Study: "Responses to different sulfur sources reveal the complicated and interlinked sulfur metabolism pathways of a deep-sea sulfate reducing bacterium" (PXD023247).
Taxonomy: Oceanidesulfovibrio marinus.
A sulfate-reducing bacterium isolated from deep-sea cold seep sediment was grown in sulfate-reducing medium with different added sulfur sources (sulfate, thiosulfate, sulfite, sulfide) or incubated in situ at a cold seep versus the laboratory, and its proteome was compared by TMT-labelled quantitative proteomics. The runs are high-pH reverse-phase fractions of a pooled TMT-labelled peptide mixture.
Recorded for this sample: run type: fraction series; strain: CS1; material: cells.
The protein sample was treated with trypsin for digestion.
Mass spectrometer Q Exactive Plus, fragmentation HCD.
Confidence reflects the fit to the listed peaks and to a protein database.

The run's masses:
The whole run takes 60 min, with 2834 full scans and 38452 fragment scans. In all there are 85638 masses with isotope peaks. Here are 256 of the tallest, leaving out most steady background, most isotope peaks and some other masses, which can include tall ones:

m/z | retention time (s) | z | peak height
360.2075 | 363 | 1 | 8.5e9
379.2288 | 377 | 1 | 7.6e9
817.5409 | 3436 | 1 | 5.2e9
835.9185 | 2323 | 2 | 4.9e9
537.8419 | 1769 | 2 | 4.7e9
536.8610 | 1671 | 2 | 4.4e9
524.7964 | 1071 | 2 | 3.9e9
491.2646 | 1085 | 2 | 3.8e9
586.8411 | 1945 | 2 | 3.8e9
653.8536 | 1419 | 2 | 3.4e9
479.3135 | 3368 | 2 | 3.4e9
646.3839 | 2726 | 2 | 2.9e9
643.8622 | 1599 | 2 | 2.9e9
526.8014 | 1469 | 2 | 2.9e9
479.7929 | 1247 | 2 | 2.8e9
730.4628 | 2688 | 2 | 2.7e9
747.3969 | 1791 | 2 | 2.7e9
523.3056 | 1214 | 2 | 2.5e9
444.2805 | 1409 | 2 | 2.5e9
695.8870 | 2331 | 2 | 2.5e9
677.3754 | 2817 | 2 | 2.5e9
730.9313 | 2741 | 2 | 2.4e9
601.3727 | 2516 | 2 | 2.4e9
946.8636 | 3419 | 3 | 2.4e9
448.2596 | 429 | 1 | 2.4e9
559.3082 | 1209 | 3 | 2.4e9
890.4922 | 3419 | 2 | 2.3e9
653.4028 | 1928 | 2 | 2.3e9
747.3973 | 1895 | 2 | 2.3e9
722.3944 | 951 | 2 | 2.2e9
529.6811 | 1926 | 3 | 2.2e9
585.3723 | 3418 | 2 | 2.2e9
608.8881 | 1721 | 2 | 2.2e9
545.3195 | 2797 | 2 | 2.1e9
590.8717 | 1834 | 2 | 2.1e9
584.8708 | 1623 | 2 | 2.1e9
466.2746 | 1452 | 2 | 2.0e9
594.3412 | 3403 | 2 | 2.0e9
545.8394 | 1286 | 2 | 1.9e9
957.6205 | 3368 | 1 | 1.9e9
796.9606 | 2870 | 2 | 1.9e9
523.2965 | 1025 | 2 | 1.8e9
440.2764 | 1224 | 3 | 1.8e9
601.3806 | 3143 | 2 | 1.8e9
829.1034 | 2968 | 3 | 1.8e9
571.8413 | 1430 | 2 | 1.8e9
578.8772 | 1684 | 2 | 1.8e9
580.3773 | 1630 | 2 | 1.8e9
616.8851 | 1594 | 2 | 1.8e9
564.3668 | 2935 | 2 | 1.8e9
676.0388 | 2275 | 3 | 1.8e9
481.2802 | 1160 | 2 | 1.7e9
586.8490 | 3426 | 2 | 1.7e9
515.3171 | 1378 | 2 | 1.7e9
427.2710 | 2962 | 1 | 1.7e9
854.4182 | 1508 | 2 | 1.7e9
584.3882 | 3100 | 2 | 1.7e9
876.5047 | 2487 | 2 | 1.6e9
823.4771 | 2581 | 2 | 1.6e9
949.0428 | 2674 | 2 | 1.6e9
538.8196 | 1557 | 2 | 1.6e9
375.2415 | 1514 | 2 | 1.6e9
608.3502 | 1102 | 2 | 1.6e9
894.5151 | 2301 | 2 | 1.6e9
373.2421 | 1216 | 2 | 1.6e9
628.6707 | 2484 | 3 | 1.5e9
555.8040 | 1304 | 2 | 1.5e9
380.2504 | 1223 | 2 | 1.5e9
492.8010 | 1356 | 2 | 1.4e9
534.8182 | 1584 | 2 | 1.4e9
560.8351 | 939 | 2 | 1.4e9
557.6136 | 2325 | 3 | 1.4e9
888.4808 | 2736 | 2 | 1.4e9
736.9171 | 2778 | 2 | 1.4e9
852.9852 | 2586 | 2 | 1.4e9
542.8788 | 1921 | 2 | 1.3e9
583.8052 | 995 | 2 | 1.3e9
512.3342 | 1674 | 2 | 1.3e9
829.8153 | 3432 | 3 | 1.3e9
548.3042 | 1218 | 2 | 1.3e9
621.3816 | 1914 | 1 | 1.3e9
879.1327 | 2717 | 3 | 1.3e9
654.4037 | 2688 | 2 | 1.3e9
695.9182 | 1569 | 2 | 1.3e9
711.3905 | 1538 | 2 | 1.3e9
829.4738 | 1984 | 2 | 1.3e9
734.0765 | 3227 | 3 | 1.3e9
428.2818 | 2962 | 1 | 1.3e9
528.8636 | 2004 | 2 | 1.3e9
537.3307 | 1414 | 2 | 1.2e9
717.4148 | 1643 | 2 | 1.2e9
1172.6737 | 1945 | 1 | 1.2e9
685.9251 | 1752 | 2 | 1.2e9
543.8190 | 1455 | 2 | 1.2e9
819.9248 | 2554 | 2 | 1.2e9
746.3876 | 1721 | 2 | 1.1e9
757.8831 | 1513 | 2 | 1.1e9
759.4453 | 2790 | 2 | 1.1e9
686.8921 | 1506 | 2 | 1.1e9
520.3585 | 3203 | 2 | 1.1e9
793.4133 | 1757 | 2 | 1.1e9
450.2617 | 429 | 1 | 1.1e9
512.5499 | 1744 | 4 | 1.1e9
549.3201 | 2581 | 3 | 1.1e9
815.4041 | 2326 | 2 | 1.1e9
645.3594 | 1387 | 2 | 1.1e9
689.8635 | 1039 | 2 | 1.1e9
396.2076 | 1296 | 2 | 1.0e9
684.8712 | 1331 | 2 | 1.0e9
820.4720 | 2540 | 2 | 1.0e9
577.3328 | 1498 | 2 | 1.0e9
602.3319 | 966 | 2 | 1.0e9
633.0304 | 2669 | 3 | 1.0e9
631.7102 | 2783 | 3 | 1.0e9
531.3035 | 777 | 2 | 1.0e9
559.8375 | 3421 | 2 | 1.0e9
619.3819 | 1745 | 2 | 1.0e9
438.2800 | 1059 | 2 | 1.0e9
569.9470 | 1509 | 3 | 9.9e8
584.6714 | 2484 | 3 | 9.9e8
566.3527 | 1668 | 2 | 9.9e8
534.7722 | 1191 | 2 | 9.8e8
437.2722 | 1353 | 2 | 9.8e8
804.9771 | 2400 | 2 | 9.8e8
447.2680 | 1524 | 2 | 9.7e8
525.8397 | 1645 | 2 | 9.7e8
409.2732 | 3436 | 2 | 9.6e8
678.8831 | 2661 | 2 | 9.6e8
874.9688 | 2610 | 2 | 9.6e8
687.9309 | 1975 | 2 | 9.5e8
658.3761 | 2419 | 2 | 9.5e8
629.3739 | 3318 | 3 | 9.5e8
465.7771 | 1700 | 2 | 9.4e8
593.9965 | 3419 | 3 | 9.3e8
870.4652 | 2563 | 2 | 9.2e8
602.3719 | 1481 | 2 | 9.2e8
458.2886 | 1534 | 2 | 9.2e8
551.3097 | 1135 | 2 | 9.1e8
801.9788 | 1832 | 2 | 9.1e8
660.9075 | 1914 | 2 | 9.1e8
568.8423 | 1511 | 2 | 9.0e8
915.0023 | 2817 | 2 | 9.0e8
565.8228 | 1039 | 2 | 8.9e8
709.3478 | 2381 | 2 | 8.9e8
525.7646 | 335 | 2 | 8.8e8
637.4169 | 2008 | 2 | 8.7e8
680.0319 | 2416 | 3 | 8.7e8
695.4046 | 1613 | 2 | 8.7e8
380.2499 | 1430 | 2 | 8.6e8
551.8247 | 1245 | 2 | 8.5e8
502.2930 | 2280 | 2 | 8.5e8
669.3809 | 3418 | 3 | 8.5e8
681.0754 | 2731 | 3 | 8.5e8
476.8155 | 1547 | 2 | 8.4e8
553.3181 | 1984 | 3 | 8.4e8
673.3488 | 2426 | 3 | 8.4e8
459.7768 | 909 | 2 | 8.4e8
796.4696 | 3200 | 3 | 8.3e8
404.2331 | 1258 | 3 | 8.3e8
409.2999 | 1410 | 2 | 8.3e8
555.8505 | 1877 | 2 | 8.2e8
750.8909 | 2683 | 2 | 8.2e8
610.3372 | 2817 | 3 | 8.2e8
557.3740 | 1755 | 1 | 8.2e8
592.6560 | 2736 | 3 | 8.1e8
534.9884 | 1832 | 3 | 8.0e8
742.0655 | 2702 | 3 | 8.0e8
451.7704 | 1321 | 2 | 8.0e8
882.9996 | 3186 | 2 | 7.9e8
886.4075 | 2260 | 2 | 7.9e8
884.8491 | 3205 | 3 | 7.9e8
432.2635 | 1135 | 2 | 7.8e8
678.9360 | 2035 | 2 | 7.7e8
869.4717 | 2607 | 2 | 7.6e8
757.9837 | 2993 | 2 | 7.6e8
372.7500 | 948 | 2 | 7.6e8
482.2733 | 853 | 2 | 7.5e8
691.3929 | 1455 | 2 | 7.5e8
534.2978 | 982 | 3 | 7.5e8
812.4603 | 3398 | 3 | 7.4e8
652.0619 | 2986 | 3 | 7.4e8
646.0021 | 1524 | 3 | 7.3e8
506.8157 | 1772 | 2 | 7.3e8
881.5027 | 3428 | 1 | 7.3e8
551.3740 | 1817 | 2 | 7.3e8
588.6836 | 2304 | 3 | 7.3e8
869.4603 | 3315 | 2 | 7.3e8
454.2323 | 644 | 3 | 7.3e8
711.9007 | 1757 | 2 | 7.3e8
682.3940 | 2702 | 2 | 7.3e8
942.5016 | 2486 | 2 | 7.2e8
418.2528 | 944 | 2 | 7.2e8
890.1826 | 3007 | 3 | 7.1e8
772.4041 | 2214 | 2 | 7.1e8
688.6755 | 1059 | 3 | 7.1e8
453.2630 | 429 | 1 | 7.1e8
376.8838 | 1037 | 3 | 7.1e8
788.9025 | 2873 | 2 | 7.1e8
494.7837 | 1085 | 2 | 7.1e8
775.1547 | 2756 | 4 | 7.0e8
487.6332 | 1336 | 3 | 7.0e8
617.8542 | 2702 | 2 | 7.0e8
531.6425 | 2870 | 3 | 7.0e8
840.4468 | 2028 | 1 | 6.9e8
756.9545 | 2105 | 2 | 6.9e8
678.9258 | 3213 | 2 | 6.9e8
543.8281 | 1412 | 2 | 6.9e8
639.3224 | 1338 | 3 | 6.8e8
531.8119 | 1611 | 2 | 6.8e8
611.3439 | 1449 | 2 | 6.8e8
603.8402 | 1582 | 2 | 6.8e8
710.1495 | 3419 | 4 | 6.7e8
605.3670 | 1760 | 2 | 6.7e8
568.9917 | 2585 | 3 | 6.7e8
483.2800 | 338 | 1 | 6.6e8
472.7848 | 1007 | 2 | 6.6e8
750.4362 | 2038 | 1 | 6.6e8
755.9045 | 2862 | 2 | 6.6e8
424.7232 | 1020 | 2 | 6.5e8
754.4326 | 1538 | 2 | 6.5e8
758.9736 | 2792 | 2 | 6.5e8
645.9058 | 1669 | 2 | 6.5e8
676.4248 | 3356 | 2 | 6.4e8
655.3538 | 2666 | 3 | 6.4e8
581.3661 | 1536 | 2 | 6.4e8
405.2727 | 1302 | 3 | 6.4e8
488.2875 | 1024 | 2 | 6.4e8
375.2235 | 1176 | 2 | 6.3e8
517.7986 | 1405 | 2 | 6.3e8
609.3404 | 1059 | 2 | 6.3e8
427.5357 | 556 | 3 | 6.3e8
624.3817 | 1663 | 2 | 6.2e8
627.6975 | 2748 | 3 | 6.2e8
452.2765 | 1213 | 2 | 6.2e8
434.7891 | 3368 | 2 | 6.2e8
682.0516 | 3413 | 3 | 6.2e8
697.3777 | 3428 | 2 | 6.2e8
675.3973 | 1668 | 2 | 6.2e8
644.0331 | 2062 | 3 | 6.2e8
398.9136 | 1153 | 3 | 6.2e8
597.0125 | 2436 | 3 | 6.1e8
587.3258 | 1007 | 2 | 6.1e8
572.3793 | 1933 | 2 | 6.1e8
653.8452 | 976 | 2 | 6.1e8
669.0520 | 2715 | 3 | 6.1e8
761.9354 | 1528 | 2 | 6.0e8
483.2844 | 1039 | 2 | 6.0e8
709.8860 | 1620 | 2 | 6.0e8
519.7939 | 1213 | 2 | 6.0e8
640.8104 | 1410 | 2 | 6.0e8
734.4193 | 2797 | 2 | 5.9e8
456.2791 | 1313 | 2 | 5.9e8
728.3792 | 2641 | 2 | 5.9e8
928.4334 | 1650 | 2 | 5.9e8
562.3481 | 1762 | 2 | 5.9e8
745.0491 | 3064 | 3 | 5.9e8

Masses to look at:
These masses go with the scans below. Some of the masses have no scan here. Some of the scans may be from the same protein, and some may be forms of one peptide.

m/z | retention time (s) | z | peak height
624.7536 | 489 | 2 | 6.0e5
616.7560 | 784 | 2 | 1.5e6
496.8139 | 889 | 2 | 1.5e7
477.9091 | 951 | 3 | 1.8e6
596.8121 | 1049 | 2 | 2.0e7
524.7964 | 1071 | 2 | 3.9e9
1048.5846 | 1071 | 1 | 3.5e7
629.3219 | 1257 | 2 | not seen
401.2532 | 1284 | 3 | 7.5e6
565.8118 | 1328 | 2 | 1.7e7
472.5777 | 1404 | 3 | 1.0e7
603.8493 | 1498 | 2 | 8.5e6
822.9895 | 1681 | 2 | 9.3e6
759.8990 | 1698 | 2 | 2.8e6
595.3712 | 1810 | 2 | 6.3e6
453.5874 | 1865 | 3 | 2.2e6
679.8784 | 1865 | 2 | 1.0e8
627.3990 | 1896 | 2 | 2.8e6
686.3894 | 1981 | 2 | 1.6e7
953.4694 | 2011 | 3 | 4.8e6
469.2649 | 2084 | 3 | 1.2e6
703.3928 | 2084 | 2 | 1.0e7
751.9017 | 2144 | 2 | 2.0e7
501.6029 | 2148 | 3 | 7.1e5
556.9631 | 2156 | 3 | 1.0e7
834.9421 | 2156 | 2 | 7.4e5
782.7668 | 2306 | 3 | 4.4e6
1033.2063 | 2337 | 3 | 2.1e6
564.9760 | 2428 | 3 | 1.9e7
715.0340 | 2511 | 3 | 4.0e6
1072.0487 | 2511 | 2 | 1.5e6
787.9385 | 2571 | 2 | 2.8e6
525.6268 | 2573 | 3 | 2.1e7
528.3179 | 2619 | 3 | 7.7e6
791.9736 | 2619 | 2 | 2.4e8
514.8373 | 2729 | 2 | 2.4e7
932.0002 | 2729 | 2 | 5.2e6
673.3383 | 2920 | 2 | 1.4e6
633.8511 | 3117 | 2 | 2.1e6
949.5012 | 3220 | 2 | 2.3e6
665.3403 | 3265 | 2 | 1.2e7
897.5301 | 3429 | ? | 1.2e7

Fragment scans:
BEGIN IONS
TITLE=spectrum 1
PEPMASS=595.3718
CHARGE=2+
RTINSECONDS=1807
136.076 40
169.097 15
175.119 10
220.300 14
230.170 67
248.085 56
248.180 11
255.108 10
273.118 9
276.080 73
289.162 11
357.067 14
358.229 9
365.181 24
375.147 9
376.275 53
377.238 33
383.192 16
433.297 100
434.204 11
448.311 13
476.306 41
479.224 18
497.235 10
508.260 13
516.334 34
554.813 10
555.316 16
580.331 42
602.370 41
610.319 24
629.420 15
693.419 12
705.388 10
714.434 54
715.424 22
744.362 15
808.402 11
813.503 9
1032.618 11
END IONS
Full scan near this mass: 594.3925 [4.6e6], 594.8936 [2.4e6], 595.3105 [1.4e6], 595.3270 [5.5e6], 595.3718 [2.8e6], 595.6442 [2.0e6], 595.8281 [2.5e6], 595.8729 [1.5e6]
Candidate peptides: {"(tmt)-FVPSGPK(tmt)": "85%"}
Peak annotations: whole tag = 230.170, y1 = 376.275, b1 = 377.238, a2 = 448.311, b2 = 476.306, y5 = 714.434, y6 = 813.503

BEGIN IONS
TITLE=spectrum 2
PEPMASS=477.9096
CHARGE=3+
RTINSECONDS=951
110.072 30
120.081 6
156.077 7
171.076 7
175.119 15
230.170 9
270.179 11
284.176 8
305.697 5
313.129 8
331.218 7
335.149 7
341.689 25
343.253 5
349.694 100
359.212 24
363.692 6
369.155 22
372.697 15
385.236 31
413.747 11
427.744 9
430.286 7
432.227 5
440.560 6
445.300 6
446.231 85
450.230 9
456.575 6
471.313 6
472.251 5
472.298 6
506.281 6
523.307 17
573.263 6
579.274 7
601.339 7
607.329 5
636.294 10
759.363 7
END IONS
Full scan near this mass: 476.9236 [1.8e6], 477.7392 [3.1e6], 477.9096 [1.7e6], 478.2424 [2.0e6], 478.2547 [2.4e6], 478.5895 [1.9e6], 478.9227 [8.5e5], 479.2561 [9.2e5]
Candidate peptides: {"(tmt)-ISHDLDEAM(ox)R": "45%"}
Peak annotations: Imm-H = 110.072, y1 = 175.119, whole tag = 230.170, b3 2+ = 284.176, b4 2+ = 341.689, b1 = 343.253, b2 = 430.286, prec-CH4SO 3+ = 456.575, y5-CH4SO = 573.263

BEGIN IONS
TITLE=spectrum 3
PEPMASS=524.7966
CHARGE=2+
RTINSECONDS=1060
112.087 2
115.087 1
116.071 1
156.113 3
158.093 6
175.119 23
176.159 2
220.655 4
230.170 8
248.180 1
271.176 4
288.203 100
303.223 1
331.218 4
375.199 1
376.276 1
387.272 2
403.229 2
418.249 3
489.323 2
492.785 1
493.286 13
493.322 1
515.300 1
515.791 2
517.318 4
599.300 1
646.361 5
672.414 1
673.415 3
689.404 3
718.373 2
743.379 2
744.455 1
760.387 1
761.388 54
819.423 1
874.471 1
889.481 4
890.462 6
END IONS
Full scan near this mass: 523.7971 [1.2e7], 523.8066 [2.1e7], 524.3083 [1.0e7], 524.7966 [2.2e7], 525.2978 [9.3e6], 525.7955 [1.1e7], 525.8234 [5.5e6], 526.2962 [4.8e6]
Candidate peptides: {"(tmt)-TSVEDLR": "99%"}
Peak annotations: Imm-R-NH3 = 112.087, y1-NH3 = 158.093, y1 = 175.119, whole tag = 230.170, y2-NH3 = 271.176, y2 = 288.203, a1 = 303.223, b1 = 331.218, y3 = 403.229, b2 = 418.249, a3 = 489.323, prec-H2O 2+ = 515.791, b3 = 517.318, b4 = 646.361, y6 = 718.373, b5-H2O = 743.379, b5 = 761.388, b6 = 874.471

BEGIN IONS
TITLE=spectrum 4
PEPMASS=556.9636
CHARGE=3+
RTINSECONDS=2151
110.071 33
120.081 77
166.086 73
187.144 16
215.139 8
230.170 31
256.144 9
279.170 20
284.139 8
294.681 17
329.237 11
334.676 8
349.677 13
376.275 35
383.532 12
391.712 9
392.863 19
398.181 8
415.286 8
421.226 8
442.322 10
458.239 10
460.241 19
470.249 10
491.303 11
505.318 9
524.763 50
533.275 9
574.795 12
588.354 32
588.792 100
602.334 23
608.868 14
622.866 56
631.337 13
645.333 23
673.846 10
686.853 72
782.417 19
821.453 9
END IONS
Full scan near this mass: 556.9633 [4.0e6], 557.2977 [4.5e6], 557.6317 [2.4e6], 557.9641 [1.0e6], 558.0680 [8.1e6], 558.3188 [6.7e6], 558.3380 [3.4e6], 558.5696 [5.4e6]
Candidate peptides: {"(tmt)-MAAAAHHEQITLF": "99%"}
Peak annotations: Imm-H = 110.071, Imm-F = 120.081, y1 = 166.086, int. IT-CO = 187.144, int. IT = 215.139, whole tag = 230.170, y2 = 279.170, b6 2+ = 391.712, b7 2+ = 460.241, b8 2+ = 524.763, y10-H2O 2+ = 574.795, b9 2+ = 588.792, b10 2+ = 645.333, b11-H2O 2+ = 686.853, b6 = 782.417

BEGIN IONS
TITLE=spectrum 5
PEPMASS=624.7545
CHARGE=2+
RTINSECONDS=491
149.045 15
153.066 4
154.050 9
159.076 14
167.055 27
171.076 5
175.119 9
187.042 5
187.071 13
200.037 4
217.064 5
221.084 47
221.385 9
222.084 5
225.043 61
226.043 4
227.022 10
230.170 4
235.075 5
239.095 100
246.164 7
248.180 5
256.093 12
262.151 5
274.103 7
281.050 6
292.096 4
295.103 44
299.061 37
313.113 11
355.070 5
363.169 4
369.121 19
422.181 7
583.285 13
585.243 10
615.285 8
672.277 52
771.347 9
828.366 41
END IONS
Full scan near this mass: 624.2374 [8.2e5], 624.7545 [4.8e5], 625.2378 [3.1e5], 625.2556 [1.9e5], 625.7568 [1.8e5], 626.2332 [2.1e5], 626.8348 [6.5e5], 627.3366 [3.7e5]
Candidate peptides: {"DASM(ox)GVSYC(cam)SR": "99%"}
Peak annotations: a2 = 159.076, y1 = 175.119, b2 = 187.071, b3-H2O = 256.093, y2 = 262.151, b3 = 274.103, int. SM(ox)G = 292.096, y3 = 422.181, y4 = 585.243, y5 = 672.277, y6 = 771.347, y7 = 828.366

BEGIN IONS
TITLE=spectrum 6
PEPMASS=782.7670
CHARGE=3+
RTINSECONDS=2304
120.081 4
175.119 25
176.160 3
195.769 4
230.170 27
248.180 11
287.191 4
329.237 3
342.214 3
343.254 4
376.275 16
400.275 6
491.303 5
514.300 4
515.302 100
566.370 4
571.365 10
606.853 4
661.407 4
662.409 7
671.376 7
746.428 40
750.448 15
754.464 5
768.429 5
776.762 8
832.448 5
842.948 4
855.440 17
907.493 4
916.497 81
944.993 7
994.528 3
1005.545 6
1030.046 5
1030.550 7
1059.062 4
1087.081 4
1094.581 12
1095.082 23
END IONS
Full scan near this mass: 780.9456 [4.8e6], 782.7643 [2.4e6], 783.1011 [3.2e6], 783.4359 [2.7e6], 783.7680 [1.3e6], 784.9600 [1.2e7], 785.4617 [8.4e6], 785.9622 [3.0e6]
Candidate peptides: {"(tmt)-GLDPAGDK(tmt)ESAANFGVALR": "99%"}
Peak annotations: Imm-F = 120.081, y1 = 175.119, whole tag = 230.170, b1 = 287.191, y3-NH3 = 342.214, b2 = 400.275, b3 = 515.302, b8 2+ = 606.853, b9 2+ = 671.376, y12 2+ = 746.428, prec-H2O 3+ = 776.762, y14 2+ = 832.448, b13 2+ = 842.948, b7 = 855.440, b15 2+ = 944.993, b16 2+ = 994.528, y10 = 1005.545, b17 2+ = 1030.046, y18 2+ = 1030.550

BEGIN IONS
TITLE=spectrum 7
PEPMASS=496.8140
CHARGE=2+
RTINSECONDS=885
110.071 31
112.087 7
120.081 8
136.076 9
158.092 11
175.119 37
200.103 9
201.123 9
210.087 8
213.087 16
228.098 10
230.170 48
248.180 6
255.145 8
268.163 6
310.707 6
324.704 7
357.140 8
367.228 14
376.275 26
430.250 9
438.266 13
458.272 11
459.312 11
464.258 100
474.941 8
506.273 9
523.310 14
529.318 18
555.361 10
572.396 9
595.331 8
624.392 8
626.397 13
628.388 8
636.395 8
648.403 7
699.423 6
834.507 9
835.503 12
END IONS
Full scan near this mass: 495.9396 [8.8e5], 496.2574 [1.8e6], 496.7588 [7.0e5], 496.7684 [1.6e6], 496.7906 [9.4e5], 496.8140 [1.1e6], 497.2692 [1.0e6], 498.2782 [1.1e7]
Candidate peptides: {"(tmt)-HAPIIGR": "95%"}
Peak annotations: Imm-H = 110.071, Imm-R-NH3 = 112.087, y1-NH3 = 158.092, y1 = 175.119, whole tag = 230.170, b4 2+ = 324.704, b1 = 367.228, b2 = 438.266, y5 = 555.361, y6 = 626.397, b4 = 648.403

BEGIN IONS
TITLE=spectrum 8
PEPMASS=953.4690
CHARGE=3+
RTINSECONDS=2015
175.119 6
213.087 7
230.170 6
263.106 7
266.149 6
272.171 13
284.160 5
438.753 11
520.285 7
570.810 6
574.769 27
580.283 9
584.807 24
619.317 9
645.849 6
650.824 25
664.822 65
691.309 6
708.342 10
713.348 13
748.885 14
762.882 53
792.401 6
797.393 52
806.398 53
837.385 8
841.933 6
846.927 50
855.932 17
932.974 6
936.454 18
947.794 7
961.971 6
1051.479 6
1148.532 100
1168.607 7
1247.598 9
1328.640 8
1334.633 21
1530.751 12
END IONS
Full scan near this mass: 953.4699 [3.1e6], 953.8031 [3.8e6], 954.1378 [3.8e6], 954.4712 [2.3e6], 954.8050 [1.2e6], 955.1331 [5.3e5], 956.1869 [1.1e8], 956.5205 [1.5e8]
Candidate peptides: {"(tmt)-K(tmt)C(cam)EYEC(cam)PVSVPDVEQGGFSGR": "99%"}
Peak annotations: y1 = 175.119, int. PD = 213.087, whole tag = 230.170, int. PVS-H2O = 266.149, int. PVS = 284.160, b3 2+ = 438.753, b4 2+ = 520.285, y11 2+ = 574.769, y6 = 580.283, b5 2+ = 584.807, b6 2+ = 664.822, y7-NH3 = 691.309, y7 = 708.342, b7 2+ = 713.348, b8 2+ = 762.882, b9-H2O 2+ = 797.393, b9 2+ = 806.398, y8 = 837.385, b10-H2O 2+ = 846.927, b10 2+ = 855.932, y9 = 936.454, prec-NH3 3+ = 947.794, b12 2+ = 961.971, y10 = 1051.479, y11 = 1148.532, b5 = 1168.607, y12 = 1247.598, b6 = 1328.640, y13 = 1334.633, y15 = 1530.751

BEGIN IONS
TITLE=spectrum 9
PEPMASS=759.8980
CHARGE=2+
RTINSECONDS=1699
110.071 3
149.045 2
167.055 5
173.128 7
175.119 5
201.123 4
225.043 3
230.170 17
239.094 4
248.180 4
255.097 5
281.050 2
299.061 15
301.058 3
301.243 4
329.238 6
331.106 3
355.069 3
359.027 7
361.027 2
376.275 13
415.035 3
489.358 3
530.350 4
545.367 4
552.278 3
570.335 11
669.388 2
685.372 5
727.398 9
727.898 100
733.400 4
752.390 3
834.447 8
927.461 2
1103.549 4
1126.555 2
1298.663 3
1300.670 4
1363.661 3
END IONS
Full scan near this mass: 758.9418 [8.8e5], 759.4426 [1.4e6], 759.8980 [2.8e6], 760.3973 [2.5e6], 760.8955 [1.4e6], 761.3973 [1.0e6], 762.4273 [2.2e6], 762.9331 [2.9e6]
Candidate peptides: {"(tmt)-VC(cam)C(cam)M(ox)YAIK(tmt)": "75%", "(tmt)-VC(cam)C(cam)M(ox)YALK(tmt)": "15%"}
Leucine and isoleucine cannot be told apart here.
Peak annotations (best match): whole tag = 230.170, a1 = 301.243, b1 = 329.238, y1 = 376.275, y2 = 489.358, prec-CH4SO 2+ = 727.898, y7-CH4SO = 1126.555

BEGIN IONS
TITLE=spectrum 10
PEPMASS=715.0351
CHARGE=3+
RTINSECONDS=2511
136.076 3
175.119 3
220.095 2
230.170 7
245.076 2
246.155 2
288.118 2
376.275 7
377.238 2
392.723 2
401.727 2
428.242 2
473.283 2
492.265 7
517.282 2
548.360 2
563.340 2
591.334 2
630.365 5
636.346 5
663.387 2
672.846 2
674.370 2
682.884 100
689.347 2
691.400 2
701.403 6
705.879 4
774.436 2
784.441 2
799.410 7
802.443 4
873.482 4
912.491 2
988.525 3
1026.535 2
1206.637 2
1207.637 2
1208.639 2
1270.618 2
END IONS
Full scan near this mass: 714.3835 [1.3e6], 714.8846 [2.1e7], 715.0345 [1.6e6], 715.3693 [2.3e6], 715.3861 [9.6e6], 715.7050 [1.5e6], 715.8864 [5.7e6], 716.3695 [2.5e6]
Candidate peptides: {"(tmt)-AESLATADENLYYNIAR": "99%"}
Peak annotations: Imm-Y = 136.076, y1 = 175.119, whole tag = 230.170, y2 = 246.155, int. TAD = 288.118, y4 = 473.283, b3 = 517.282, b4 = 630.365, y5 = 636.346, b5 = 701.403, b6-H2O = 784.441, y6 = 799.410, b6 = 802.443, b7 = 873.482, y7 = 912.491, y8 = 1026.535

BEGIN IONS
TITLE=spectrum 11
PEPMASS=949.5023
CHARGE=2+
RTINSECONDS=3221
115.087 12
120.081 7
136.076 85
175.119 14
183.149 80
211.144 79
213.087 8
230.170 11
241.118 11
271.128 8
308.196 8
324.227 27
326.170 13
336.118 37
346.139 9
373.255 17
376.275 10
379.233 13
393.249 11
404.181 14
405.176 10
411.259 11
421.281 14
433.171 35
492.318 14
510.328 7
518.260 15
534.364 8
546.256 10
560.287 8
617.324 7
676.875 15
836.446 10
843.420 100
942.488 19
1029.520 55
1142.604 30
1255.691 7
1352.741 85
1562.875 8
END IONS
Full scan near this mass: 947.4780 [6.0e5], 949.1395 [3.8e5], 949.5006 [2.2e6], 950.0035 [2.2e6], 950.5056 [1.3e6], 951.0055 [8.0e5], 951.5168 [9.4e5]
Candidate peptides: {"DGYPLPLLSVPEEDVVR": "99%"}
Peak annotations: Imm-Y = 136.076, y1 = 175.119, int. PL-CO = 183.149, int. PL = 211.144, int. PLP = 308.196, int. LPL = 324.227, int. VPE = 326.170, b3 = 336.118, y3 = 373.255, a4 = 405.176, int. PLLS = 411.259, int. PLPL = 421.281, b4 = 433.171, int. PLLSV = 510.328, a5 = 518.260, int. PLPLL = 534.364, b5 = 546.256, y5 = 617.324, y12 2+ = 676.875, y7 = 843.420, y8 = 942.488, y9 = 1029.520, y10 = 1142.604, y11 = 1255.691, y12 = 1352.741, y14 = 1562.875

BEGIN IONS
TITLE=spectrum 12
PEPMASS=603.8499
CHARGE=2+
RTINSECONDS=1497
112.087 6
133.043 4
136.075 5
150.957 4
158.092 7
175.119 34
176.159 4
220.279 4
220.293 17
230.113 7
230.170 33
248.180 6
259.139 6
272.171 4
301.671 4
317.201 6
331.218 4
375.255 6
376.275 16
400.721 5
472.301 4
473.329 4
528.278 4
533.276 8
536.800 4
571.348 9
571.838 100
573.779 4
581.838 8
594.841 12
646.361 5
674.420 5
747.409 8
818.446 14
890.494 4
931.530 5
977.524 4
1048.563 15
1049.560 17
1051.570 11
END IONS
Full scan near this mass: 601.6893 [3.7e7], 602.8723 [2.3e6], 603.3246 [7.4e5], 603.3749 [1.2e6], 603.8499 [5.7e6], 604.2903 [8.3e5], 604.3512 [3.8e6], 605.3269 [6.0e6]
Candidate peptides: {"(tmt)-SSEITALTR": "99%"}
Peak annotations: Imm-R-NH3 = 112.087, y1-NH3 = 158.092, y1 = 175.119, whole tag = 230.170, y2-NH3 = 259.139, b1 = 317.201, b3 = 533.276, prec-H2O 2+ = 594.841, b4 = 646.361, y6 = 674.420, b5 = 747.409, b6 = 818.446, y8 = 890.494, b7 = 931.530

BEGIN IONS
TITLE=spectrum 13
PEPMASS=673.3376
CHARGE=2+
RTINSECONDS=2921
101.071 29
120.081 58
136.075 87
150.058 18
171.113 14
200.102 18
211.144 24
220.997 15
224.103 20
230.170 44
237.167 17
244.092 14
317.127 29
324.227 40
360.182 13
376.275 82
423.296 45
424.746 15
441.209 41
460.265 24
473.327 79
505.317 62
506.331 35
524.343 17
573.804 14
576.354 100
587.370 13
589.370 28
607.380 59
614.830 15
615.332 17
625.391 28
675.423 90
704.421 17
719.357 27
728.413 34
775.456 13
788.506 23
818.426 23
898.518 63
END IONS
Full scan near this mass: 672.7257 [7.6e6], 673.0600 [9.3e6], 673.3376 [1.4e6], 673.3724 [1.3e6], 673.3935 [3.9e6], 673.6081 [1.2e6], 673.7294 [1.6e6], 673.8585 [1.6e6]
Candidate peptides: {"(tmt)-ADVGM(ox)VFQSF": "30%"}
Peak annotations: Imm-Q = 101.071, Imm-F = 120.081, whole tag = 230.170, b5 = 719.357, b6 = 818.426

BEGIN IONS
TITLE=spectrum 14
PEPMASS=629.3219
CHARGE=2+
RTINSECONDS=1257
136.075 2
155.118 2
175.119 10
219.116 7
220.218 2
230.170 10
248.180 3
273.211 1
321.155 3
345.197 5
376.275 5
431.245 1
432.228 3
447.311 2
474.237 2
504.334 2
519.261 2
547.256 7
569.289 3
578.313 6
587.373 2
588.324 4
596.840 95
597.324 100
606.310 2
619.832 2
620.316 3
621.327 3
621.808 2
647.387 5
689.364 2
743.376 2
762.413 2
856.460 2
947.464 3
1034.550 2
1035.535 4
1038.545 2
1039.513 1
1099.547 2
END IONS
Candidate peptides: {"(tmt)-SDDM(ox)IIYR": "90%"}
Peak annotations: Imm-Y = 136.075, y1 = 175.119, whole tag = 230.170, y2-NH3 = 321.155, b2 = 432.228, a3 = 519.261, b3 = 547.256, prec-CH4SO 2+ = 597.324, prec-H2O 2+ = 620.316, y5-CH4SO = 647.387, b5-CH4SO = 743.376, y6-CH4SO = 762.413, b6-CH4SO = 856.460

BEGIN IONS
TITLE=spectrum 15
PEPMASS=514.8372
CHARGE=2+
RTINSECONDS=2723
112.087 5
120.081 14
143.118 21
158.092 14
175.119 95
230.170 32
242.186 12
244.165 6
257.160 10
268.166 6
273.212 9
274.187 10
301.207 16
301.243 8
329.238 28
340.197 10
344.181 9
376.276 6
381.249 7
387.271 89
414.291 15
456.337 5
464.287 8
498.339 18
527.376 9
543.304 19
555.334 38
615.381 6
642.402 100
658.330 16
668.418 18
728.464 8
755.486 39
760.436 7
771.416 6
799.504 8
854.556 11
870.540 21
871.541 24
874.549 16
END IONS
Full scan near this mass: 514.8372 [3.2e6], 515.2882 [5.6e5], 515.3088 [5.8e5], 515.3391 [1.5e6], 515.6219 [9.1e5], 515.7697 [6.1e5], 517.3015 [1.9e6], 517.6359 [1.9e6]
Candidate peptides: {"(tmt)-ALLDLVR": "99%"}
Peak annotations: Imm-R-NH3 = 112.087, y1-NH3 = 158.092, y1 = 175.119, whole tag = 230.170, y2-NH3 = 257.160, a1 = 273.212, y2 = 274.187, b1 = 301.207, y3 = 387.271, b2 = 414.291, b3 = 527.376, y5 = 615.381, b4 = 642.402, y6 = 728.464, b5 = 755.486, b6 = 854.556

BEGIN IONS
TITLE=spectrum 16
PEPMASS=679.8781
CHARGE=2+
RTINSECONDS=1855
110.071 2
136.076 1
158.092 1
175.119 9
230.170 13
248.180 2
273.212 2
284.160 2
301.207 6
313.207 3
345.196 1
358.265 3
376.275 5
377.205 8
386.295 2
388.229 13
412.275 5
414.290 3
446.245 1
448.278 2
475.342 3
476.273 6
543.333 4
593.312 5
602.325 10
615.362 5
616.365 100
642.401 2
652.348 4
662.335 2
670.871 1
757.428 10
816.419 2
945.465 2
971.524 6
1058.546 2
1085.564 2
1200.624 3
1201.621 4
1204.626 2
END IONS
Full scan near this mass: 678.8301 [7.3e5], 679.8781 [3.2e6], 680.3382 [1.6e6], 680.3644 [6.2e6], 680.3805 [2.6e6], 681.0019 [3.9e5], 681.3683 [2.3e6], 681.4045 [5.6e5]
Candidate peptides: {"(tmt)-ALEVDVDNVR": "99%"}
Peak annotations: y1-NH3 = 158.092, y1 = 175.119, whole tag = 230.170, a1 = 273.212, b1 = 301.207, a2 = 386.295, y3 = 388.229, b2 = 414.290, b3 = 543.333, y5 = 602.325, b4 = 642.401, prec-H2O 2+ = 670.871, b5 = 757.428, y7 = 816.419, y8 = 945.465, b7 = 971.524, y9 = 1058.546, b8 = 1085.564

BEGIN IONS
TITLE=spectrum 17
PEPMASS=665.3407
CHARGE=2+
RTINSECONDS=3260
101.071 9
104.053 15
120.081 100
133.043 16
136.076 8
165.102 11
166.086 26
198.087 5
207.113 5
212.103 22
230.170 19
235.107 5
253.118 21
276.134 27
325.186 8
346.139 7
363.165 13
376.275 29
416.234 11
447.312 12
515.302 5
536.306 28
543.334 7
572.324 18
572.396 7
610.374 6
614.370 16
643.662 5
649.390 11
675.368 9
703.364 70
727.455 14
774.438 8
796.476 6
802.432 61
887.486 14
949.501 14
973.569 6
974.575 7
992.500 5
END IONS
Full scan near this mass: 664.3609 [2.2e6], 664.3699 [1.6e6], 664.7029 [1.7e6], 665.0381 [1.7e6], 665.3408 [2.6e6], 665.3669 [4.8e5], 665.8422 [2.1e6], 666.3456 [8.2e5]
Candidate peptides: {"(tmt)-ADVGMVFQSF": "99%"}
Peak annotations: Imm-Q = 101.071, Imm-M = 104.053, Imm-F = 120.081, y1 = 166.086, whole tag = 230.170, y2-H2O = 235.107, y2 = 253.118, int. FQ = 276.134, y3-H2O = 363.165, b2 = 416.234, b3 = 515.302, b4 = 572.324, a5 = 675.368, b5 = 703.364, a6 = 774.438, b6 = 802.432, b7 = 949.501

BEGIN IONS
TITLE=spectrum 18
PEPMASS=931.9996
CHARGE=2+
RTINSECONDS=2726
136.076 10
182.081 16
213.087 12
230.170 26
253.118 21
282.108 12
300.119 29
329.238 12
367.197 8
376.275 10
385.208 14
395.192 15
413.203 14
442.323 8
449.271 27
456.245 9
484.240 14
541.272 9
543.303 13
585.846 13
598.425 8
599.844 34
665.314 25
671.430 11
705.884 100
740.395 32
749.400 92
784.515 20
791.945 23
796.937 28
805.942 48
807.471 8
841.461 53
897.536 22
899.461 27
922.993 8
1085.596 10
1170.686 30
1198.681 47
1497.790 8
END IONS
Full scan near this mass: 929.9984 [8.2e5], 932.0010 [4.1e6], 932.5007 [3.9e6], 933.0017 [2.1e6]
Candidate peptides: {"(tmt)-VLRPSDGMIPDSIAY": "99%"}
Peak annotations: Imm-Y = 136.076, y1 = 182.081, int. PD = 213.087, whole tag = 230.170, y2 = 253.118, int. PSD-H2O = 282.108, int. PSD = 300.119, b1 = 329.238, int. IPDS = 413.203, b2 = 442.323, int. PDSIA = 484.240, b8 2+ = 543.303, b3 = 598.425, b9 2+ = 599.844, y6 = 665.314, b11 2+ = 705.884, b12-H2O 2+ = 740.395, b12 2+ = 749.400, b13-H2O 2+ = 796.937, b13 2+ = 805.942, b14 2+ = 841.461, b6 = 897.536, prec-H2O 2+ = 922.993, b8 = 1085.596, a9 = 1170.686, b9 = 1198.681, b12 = 1497.790

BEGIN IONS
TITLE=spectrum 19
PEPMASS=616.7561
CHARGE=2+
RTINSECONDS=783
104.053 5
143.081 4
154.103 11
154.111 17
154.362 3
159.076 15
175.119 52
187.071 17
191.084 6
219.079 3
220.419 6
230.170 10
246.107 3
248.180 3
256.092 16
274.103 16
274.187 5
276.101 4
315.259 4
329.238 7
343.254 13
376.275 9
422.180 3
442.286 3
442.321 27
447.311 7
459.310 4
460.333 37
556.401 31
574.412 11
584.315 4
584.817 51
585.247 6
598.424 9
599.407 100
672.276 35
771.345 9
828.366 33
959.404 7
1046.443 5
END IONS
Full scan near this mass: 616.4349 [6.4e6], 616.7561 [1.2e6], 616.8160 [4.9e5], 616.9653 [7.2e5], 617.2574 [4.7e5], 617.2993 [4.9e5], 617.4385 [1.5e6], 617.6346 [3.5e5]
Relative to scan 5, the neutral mass is about 16.00 Da lighter. Recurring here: that scan's b2, b3, y1, y3, y4, y5, y6 and y7.
Candidate peptides: {"DASMGVSYC(cam)SR": "99%"}
Peak annotations: Imm-M = 104.053, a2 = 159.076, y1 = 175.119, b2 = 187.071, a3 = 246.107, b3-H2O = 256.092, b3 = 274.103, int. SMG = 276.101, y3 = 422.180, y4 = 585.247, y5 = 672.276, y6 = 771.345, y7 = 828.366, y8 = 959.404, y9 = 1046.443

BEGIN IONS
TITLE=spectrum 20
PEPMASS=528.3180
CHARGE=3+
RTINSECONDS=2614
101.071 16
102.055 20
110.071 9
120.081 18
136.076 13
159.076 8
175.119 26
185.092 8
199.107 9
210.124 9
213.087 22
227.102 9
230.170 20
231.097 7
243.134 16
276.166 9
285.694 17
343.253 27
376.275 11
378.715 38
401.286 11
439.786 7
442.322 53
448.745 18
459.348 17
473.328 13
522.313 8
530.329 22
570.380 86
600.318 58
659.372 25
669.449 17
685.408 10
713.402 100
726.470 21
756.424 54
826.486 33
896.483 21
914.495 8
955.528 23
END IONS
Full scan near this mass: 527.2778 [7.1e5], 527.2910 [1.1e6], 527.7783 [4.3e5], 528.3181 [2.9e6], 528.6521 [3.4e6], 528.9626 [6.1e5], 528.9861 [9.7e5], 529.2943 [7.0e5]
Candidate peptides: {"(tmt)-IVQVGTPEEILR": "99%"}
Peak annotations: Imm-Q = 101.071, Imm-E = 102.055, int. GT = 159.076, y1 = 175.119, int. TP = 199.107, int. PE = 227.102, whole tag = 230.170, int. EI = 243.134, b1 = 343.253, y6 2+ = 378.715, y3 = 401.286, b2 = 442.322, y8-H2O 2+ = 448.745, prec-H2O 3+ = 522.313, y4 = 530.329, b3 = 570.380, y5 = 659.372, b4 = 669.449, b5 = 726.470, y6 = 756.424, y8-H2O = 896.483, y8 = 914.495

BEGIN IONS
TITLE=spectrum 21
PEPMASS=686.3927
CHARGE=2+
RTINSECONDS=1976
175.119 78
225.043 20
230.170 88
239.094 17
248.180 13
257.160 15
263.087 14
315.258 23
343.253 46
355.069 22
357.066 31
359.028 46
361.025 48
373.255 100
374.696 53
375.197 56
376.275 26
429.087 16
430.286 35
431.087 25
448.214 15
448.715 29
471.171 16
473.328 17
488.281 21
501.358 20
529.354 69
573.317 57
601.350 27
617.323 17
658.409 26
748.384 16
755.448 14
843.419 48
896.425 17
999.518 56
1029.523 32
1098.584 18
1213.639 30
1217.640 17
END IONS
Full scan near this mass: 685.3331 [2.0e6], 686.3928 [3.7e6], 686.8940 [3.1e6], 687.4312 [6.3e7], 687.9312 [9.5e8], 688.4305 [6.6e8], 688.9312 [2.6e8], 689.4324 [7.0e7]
Against scan 11, this peptide measures about 526.22 Da lighter. Shared peaks include that scan's y1, y3, y5, y7 and y9.
Candidate peptides: {"(tmt)-LSVPEEDVVR": "90%"}
Peak annotations: y1 = 175.119, whole tag = 230.170, y2-NH3 = 257.160, a1 = 315.258, b1 = 343.253, y3 = 373.255, b2 = 430.286, int. PEED = 471.171, y4 = 488.281, a3 = 501.358, b3 = 529.354, y5 = 617.323, b5 = 755.448, y7 = 843.419, b7 = 999.518, y9 = 1029.523, b8 = 1098.584

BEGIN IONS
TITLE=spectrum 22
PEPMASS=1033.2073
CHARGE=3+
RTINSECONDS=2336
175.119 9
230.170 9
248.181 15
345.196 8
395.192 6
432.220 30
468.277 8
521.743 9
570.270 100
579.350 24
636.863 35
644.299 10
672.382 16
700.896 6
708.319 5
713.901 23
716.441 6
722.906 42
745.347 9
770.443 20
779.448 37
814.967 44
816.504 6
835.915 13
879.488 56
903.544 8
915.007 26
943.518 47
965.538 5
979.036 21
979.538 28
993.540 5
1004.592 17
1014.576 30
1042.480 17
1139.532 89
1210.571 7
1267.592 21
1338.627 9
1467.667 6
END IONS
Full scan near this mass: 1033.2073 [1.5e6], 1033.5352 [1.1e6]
Candidate peptides: {"(tmt)-DK(tmt)NLLDDATLAEAGAPPAETPDAGER via the M+2 peak": "99%"}
Peak annotations: y1 = 175.119, whole tag = 230.170, b1 = 345.196, int. PPAE = 395.192, y4 = 432.220, y10 2+ = 521.743, y11 2+ = 570.270, b6 2+ = 579.350, b7 2+ = 636.863, y6 = 644.299, b8 2+ = 672.382, b9-H2O 2+ = 713.901, b9 2+ = 722.906, y7 = 745.347, b10-H2O 2+ = 770.443, b10 2+ = 779.448, b11 2+ = 814.967, b3 = 816.504, b12 2+ = 879.488, b13 2+ = 915.007, b14 2+ = 943.518, b15 2+ = 979.036, b15 2+ isotope = 979.538, y10 = 1042.480, y11 = 1139.532, y12 = 1210.571, y13 = 1267.592, y14 = 1338.627, y15 = 1467.667

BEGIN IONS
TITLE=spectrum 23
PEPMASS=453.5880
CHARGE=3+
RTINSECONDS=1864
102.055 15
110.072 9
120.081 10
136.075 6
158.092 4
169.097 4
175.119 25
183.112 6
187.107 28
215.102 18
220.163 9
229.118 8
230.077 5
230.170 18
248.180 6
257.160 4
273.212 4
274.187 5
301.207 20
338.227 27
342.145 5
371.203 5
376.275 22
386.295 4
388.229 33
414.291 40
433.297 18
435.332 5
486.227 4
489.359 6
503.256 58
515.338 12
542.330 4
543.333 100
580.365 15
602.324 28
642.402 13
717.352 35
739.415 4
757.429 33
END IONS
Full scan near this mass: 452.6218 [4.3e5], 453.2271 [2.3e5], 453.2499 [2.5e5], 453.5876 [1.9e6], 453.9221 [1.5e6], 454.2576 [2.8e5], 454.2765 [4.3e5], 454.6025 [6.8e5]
The same neutral mass as scan 16, at another charge and at about the same time. Recurring here: that scan's b1, b2, b3, b4, b5, y1, y3 and y5.
Candidate peptides: {"(tmt)-ALEVDVDNVR": "99%"}
Peak annotations: Imm-E = 102.055, y1-NH3 = 158.092, y1 = 175.119, int. VD-CO = 187.107, int. VD = 215.102, int. EV = 229.118, int. DN = 230.077, whole tag = 230.170, y2-NH3 = 257.160, a1 = 273.212, y2 = 274.187, b1 = 301.207, y3-NH3 = 371.203, a2 = 386.295, y3 = 388.229, b2 = 414.291, y4-NH3 = 486.227, y4 = 503.256, a3 = 515.338, b3 = 543.333, y5 = 602.324, b4 = 642.402, y6 = 717.352, b5-H2O = 739.415, b5 = 757.429

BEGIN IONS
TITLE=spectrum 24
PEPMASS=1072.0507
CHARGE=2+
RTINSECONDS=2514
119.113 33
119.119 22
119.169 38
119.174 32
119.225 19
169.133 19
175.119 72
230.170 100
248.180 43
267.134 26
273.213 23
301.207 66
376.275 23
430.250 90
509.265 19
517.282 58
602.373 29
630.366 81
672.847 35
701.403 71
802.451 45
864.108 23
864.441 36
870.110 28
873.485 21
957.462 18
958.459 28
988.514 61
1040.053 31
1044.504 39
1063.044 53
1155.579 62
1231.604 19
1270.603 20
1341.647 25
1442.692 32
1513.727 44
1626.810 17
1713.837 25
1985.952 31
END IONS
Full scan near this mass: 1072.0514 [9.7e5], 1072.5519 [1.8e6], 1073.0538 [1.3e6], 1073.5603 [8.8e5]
Same neutral mass as scan 10, in a different charge state and at about the same time. Recurring here: scan 10's b3, b4, b5, b6, b7 and y1.
Candidate peptides: {"(tmt)-AESLATADENLYYNIAR": "99%"}
Peak annotations: y1 = 175.119, whole tag = 230.170, a1 = 273.213, b1 = 301.207, b2 = 430.250, b3 = 517.282, a4 = 602.373, b4 = 630.366, b5 = 701.403, b6 = 802.451, b7 = 873.485, b8 = 988.514, prec-H2O 2+ = 1063.044, y9 = 1155.579, b10 = 1231.604, y10 = 1270.603, y11 = 1341.647, y12 = 1442.692, y13 = 1513.727, y14 = 1626.810, y15 = 1713.837

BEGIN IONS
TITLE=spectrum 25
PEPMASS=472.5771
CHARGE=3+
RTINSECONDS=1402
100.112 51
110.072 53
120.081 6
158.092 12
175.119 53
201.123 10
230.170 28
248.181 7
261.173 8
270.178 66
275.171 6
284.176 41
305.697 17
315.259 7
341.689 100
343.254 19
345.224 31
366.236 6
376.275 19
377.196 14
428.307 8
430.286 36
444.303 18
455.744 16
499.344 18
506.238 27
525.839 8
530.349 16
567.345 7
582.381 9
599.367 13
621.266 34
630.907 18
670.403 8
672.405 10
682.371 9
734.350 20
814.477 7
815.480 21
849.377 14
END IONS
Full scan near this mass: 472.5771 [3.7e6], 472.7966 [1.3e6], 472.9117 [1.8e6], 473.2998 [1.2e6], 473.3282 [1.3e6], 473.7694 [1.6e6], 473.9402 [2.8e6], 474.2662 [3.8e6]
Candidate peptides: {"(tmt)-ISHDLDEAMR": "99%"}
Peak annotations: Imm-H = 110.072, y1-NH3 = 158.092, y1 = 175.119, whole tag = 230.170, b3-H2O 2+ = 275.171, b3 2+ = 284.176, a1 = 315.259, b4 2+ = 341.689, b1 = 343.254, y3 = 377.196, b2 = 430.286, b6 2+ = 455.744, y4 = 506.238, b3 = 567.345, y5 = 621.266, b4 = 682.371, y6 = 734.350, y7 = 849.377

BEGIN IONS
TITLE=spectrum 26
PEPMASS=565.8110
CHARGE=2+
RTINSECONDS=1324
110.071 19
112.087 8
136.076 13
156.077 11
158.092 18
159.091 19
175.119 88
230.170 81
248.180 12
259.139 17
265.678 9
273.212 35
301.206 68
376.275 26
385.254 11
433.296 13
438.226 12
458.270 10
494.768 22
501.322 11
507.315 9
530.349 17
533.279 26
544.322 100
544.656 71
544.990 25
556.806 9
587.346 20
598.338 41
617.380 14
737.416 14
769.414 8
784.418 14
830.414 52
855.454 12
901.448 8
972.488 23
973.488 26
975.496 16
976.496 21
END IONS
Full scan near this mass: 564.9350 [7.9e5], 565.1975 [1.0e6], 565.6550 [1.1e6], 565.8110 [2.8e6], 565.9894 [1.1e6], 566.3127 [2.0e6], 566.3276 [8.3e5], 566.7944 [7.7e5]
Candidate peptides: {"(tmt)-APAEWATR": "99%"}
Peak annotations: Imm-R-NH3 = 112.087, y1-NH3 = 158.092, Imm-W = 159.091, y1 = 175.119, whole tag = 230.170, y2-NH3 = 259.139, a1 = 273.212, b1 = 301.206, y4 = 533.279, prec-H2O 2+ = 556.806, b4 = 598.338, b5 = 784.418, y7 = 830.414, b6 = 855.454

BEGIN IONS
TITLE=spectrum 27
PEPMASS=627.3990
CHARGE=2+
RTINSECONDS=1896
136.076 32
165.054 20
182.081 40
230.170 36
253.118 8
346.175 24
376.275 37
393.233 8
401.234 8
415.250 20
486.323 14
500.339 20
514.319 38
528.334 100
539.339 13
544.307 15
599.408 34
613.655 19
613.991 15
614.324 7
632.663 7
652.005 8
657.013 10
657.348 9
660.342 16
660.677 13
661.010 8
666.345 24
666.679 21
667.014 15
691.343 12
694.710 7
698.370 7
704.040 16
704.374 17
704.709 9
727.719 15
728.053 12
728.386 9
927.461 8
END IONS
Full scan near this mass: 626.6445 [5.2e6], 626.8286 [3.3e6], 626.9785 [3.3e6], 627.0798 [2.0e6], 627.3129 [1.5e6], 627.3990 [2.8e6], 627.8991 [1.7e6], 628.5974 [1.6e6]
Candidate peptides: no peptide assigned

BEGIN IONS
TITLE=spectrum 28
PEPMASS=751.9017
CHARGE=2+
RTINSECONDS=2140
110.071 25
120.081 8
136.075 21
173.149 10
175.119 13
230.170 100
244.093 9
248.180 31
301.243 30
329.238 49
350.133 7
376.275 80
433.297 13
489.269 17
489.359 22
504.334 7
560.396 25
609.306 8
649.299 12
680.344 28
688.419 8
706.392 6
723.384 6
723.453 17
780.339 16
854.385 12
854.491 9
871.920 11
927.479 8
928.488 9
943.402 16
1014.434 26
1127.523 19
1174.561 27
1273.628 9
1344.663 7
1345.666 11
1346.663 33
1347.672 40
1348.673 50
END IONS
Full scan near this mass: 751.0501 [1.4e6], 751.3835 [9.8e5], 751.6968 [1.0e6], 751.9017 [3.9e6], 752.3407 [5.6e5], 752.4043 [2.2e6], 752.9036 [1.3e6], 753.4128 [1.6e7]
Candidate peptides: {"(tmt)-VC(cam)C(cam)MYAIK(tmt)": "85%", "(tmt)-VC(cam)C(cam)MYALK(tmt)": "15%"}
Leucine and isoleucine cannot be told apart here.
Peak annotations (best match): Imm-Y = 136.075, whole tag = 230.170, a1 = 301.243, b1 = 329.238, y1 = 376.275, b2 = 489.269, y2 = 489.359, y3 = 560.396, b3 = 649.299, y4 = 723.453, b4 = 780.339, y5 = 854.491, b5 = 943.402, b6 = 1014.434, b7 = 1127.523, y7 = 1174.561

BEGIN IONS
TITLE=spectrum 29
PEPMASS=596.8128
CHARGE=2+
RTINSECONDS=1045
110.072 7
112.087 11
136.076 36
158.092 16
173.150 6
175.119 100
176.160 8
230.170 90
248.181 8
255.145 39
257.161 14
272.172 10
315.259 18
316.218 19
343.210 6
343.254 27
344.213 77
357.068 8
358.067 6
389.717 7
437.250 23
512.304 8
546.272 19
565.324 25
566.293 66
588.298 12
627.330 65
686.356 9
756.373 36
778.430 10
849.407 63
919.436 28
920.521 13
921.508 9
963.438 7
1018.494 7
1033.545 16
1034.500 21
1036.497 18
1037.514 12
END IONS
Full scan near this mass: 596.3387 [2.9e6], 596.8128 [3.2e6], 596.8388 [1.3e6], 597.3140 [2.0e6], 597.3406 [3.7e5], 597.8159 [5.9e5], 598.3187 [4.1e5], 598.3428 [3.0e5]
Candidate peptides: {"(tmt)-NPADEYVR": "99%"}
Peak annotations: Imm-R-NH3 = 112.087, Imm-Y = 136.076, y1-NH3 = 158.092, y1 = 175.119, whole tag = 230.170, y2-NH3 = 257.161, a1 = 316.218, b1 = 344.213, y3 = 437.250, b3 = 512.304, y4 = 566.293, prec-NH3 2+ = 588.298, b4 = 627.330, b5 = 756.373, y7 = 849.407, b6 = 919.436

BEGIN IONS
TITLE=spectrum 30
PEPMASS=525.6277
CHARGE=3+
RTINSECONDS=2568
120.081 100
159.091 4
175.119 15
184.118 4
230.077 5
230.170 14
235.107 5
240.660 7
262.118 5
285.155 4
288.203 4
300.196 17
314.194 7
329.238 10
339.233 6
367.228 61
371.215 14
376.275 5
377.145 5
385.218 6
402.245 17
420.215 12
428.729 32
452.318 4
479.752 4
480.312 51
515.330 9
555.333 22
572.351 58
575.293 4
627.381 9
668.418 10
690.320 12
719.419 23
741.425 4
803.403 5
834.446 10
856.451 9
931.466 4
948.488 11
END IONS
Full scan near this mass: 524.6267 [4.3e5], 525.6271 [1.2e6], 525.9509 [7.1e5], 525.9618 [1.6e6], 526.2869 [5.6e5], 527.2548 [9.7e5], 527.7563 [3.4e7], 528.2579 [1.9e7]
Candidate peptides: {"(tmt)-HLFNDFGINLR": "99%"}
Peak annotations: Imm-F = 120.081, y1 = 175.119, b1 2+ = 184.118, int. ND = 230.077, whole tag = 230.170, b2 2+ = 240.660, int. FN = 262.118, int. GIN = 285.155, y2 = 288.203, b3 2+ = 314.194, a1 = 339.233, b1 = 367.228, b4 2+ = 371.215, int. FND = 377.145, y3-NH3 = 385.218, y3 = 402.245, b5-NH3 2+ = 420.215, b5 2+ = 428.729, a2 = 452.318, b2 = 480.312, y4 = 515.330, y5 = 572.351, b3 = 627.381, y6 = 719.419, b4 = 741.425, y7 = 834.446, b5 = 856.451, y8-NH3 = 931.466, y8 = 948.488

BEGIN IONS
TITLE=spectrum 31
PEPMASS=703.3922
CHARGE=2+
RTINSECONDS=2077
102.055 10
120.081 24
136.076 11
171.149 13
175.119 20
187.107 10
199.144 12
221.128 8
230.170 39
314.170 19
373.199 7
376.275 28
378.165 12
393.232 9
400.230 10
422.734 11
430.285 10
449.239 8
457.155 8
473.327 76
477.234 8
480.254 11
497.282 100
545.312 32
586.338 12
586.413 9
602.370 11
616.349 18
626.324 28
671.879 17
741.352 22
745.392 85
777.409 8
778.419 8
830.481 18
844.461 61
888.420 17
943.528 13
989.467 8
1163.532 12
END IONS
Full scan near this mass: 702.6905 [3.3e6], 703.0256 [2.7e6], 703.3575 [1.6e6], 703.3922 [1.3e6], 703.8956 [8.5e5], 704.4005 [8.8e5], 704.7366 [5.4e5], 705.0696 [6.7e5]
Candidate peptides: {"(tmt)-YFYTPEK(tmt)": "85%"}
Peak annotations: Imm-E = 102.055, Imm-F = 120.081, Imm-Y = 136.076, whole tag = 230.170, y1 = 376.275, b1 = 393.232, y3 = 602.370

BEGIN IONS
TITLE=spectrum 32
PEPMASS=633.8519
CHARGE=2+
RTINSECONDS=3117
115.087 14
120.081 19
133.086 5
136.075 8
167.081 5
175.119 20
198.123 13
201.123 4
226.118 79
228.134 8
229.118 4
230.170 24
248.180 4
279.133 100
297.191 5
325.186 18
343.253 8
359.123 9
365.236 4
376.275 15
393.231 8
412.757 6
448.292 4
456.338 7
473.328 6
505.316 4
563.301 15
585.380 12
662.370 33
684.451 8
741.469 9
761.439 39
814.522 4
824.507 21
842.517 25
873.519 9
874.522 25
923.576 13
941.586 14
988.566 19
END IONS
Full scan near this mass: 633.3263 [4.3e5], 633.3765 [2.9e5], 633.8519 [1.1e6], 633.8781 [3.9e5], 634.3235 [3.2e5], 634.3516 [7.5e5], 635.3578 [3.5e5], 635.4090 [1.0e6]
Candidate peptides: {"(tmt)-GFEVVLNPY": "98%"}
Peak annotations: Imm-F = 120.081, Imm-Y = 136.075, whole tag = 230.170, y2 = 279.133, int. LNP = 325.186, b3 = 563.301, b4 = 662.370, b5 = 761.439, b6 = 874.522, b7 = 988.566

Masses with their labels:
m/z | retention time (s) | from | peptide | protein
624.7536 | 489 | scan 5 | DASM(ox)GVSYC(cam)SR | CoB--CoM heterodisulfide reductase iron-sulfur subunit A family protein (A0A6P1ZHA7)
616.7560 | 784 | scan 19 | DASMGVSYC(cam)SR | CoB--CoM heterodisulfide reductase iron-sulfur subunit A family protein (A0A6P1ZHA7)
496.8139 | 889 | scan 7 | (tmt)-HAPIIGR | Phenylacetate-coenzyme A ligase (A0A6P1ZJE3)
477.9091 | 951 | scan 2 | (tmt)-ISHDLDEAM(ox)R (only a guess) | proV, if the peptide is right
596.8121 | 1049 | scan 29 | (tmt)-NPADEYVR | proV
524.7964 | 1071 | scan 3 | (tmt)-TSVEDLR | Phenylacetate-coenzyme A ligase (A0A6P1ZJE3)
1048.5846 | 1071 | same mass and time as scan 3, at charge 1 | (tmt)-TSVEDLR | Phenylacetate-coenzyme A ligase (A0A6P1ZJE3)
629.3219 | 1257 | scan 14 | (tmt)-SDDM(ox)IIYR | Phenylacetate-coenzyme A ligase (A0A6P1ZJE3)
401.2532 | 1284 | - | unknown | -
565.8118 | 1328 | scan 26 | (tmt)-APAEWATR | asnB
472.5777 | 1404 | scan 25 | (tmt)-ISHDLDEAMR | proV
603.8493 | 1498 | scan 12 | (tmt)-SSEITALTR | asnB
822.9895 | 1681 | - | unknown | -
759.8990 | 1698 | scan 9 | (tmt)-VC(cam)C(cam)M(ox)YAIK(tmt) (I or L uncertain) | CoB--CoM heterodisulfide reductase iron-sulfur subunit A family protein (A0A6P1ZHA7)
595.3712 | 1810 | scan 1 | (tmt)-FVPSGPK(tmt) | Tetratricopeptide repeat protein (A0A6P1ZCB6)
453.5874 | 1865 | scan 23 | (tmt)-ALEVDVDNVR | Tetratricopeptide repeat protein (A0A6P1ZCB6)
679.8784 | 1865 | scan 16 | (tmt)-ALEVDVDNVR | Tetratricopeptide repeat protein (A0A6P1ZCB6)
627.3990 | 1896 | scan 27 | unknown | -
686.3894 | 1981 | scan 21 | (tmt)-LSVPEEDVVR | Phenylacetate-coenzyme A ligase (A0A6P1ZJE3)
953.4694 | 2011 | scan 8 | (tmt)-K(tmt)C(cam)EYEC(cam)PVSVPDVEQGGFSGR | CoB--CoM heterodisulfide reductase iron-sulfur subunit A family protein (A0A6P1ZHA7)
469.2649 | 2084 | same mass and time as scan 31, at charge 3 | (tmt)-YFYTPEK(tmt) | Amino acid ABC transporter ATP-binding protein (A0A6P1ZD02)
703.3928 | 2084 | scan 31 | (tmt)-YFYTPEK(tmt) | Amino acid ABC transporter ATP-binding protein (A0A6P1ZD02)
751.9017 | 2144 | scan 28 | (tmt)-VC(cam)C(cam)MYAIK(tmt) | CoB--CoM heterodisulfide reductase iron-sulfur subunit A family protein (A0A6P1ZHA7)
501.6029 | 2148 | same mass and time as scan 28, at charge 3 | (tmt)-VC(cam)C(cam)MYAIK(tmt) | CoB--CoM heterodisulfide reductase iron-sulfur subunit A family protein (A0A6P1ZHA7)
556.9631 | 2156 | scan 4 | (tmt)-MAAAAHHEQITLF | CoB--CoM heterodisulfide reductase iron-sulfur subunit A family protein (A0A6P1ZHA7)
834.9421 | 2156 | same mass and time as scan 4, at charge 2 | (tmt)-MAAAAHHEQITLF | CoB--CoM heterodisulfide reductase iron-sulfur subunit A family protein (A0A6P1ZHA7)
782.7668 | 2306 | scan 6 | (tmt)-GLDPAGDK(tmt)ESAANFGVALR | Phenylacetate-coenzyme A ligase (A0A6P1ZJE3)
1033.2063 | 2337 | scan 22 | (tmt)-DK(tmt)NLLDDATLAEAGAPPAETPDAGER via the M+2 peak | Tetratricopeptide repeat protein (A0A6P1ZCB6)
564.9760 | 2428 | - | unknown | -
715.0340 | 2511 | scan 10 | (tmt)-AESLATADENLYYNIAR | Tetratricopeptide repeat protein (A0A6P1ZCB6)
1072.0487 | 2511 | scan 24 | (tmt)-AESLATADENLYYNIAR | Tetratricopeptide repeat protein (A0A6P1ZCB6)
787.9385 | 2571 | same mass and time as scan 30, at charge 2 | (tmt)-HLFNDFGINLR | Tetratricopeptide repeat protein (A0A6P1ZCB6)
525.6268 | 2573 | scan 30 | (tmt)-HLFNDFGINLR | Tetratricopeptide repeat protein (A0A6P1ZCB6)
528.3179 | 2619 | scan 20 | (tmt)-IVQVGTPEEILR | proV
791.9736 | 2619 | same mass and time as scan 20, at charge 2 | (tmt)-IVQVGTPEEILR | proV
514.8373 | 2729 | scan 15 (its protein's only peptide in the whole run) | (tmt)-ALLDLVR | LacI family transcriptional regulator (A0A6P1ZLQ6) (rests on one peptide)
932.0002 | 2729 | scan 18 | (tmt)-VLRPSDGMIPDSIAY | CoB--CoM heterodisulfide reductase iron-sulfur subunit A family protein (A0A6P1ZHA7)
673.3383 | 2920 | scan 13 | (tmt)-ADVGM(ox)VFQSF (only a guess) | Amino acid ABC transporter ATP-binding protein (A0A6P1ZD02), if the peptide is right
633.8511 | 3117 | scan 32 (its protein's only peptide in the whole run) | (tmt)-GFEVVLNPY | Hydroxyacid dehydrogenase (A0ABX6NFQ8) (rests on one peptide)
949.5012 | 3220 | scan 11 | DGYPLPLLSVPEEDVVR | Phenylacetate-coenzyme A ligase (A0A6P1ZJE3)
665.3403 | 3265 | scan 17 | (tmt)-ADVGMVFQSF | Amino acid ABC transporter ATP-binding protein (A0A6P1ZD02)
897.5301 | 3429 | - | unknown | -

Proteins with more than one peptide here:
- Scans 1, 10, 16, 22, 23, 24 and 30: 5 peptides of Tetratricopeptide repeat protein (DQK91_20635, A0A6P1ZCB6). These scans cover residues 80-86, 142-151, 189-199, 214-230 and 267-292 of its 302 residues.
- Scans 3, 6, 7, 11, 14 and 21: 6 peptides of Phenylacetate-coenzyme A ligase (DQK91_03350, A0A6P1ZJE3). These scans cover residues 64-87, 320-334 and 379-397 of its 429 residues.
- Scans 4, 5, 8, 9, 18, 19 and 28: 5 peptides of CoB--CoM heterodisulfide reductase iron-sulfur subunit A family protein (DQK91_16370, A0A6P1ZHA7). These scans cover residues 68-80, 116-136, 233-247 and 255-273 of its 454 residues.
- Scans 12 and 26: 2 peptides of asparagine synthase (glutamine-hydrolyzing) (asnB, A0ABX6NJ52). These scans cover residues 162-170 and 406-413 of its 643 residues.
- Scans 17 and 31: 2 peptides of Amino acid ABC transporter ATP-binding protein (DQK91_19220, A0A6P1ZD02). These scans cover residues 10-16 and 80-89 of its 243 residues. Scan 13 may belong here too.
- Scans 20, 25 and 29: 3 peptides of Glycine betaine/L-proline ABC transporter ATP-binding protein ProV (proV, A0ABX6NLA9). These scans cover residues 221-230 and 243-262 of its 406 residues. Scan 2 may belong here too.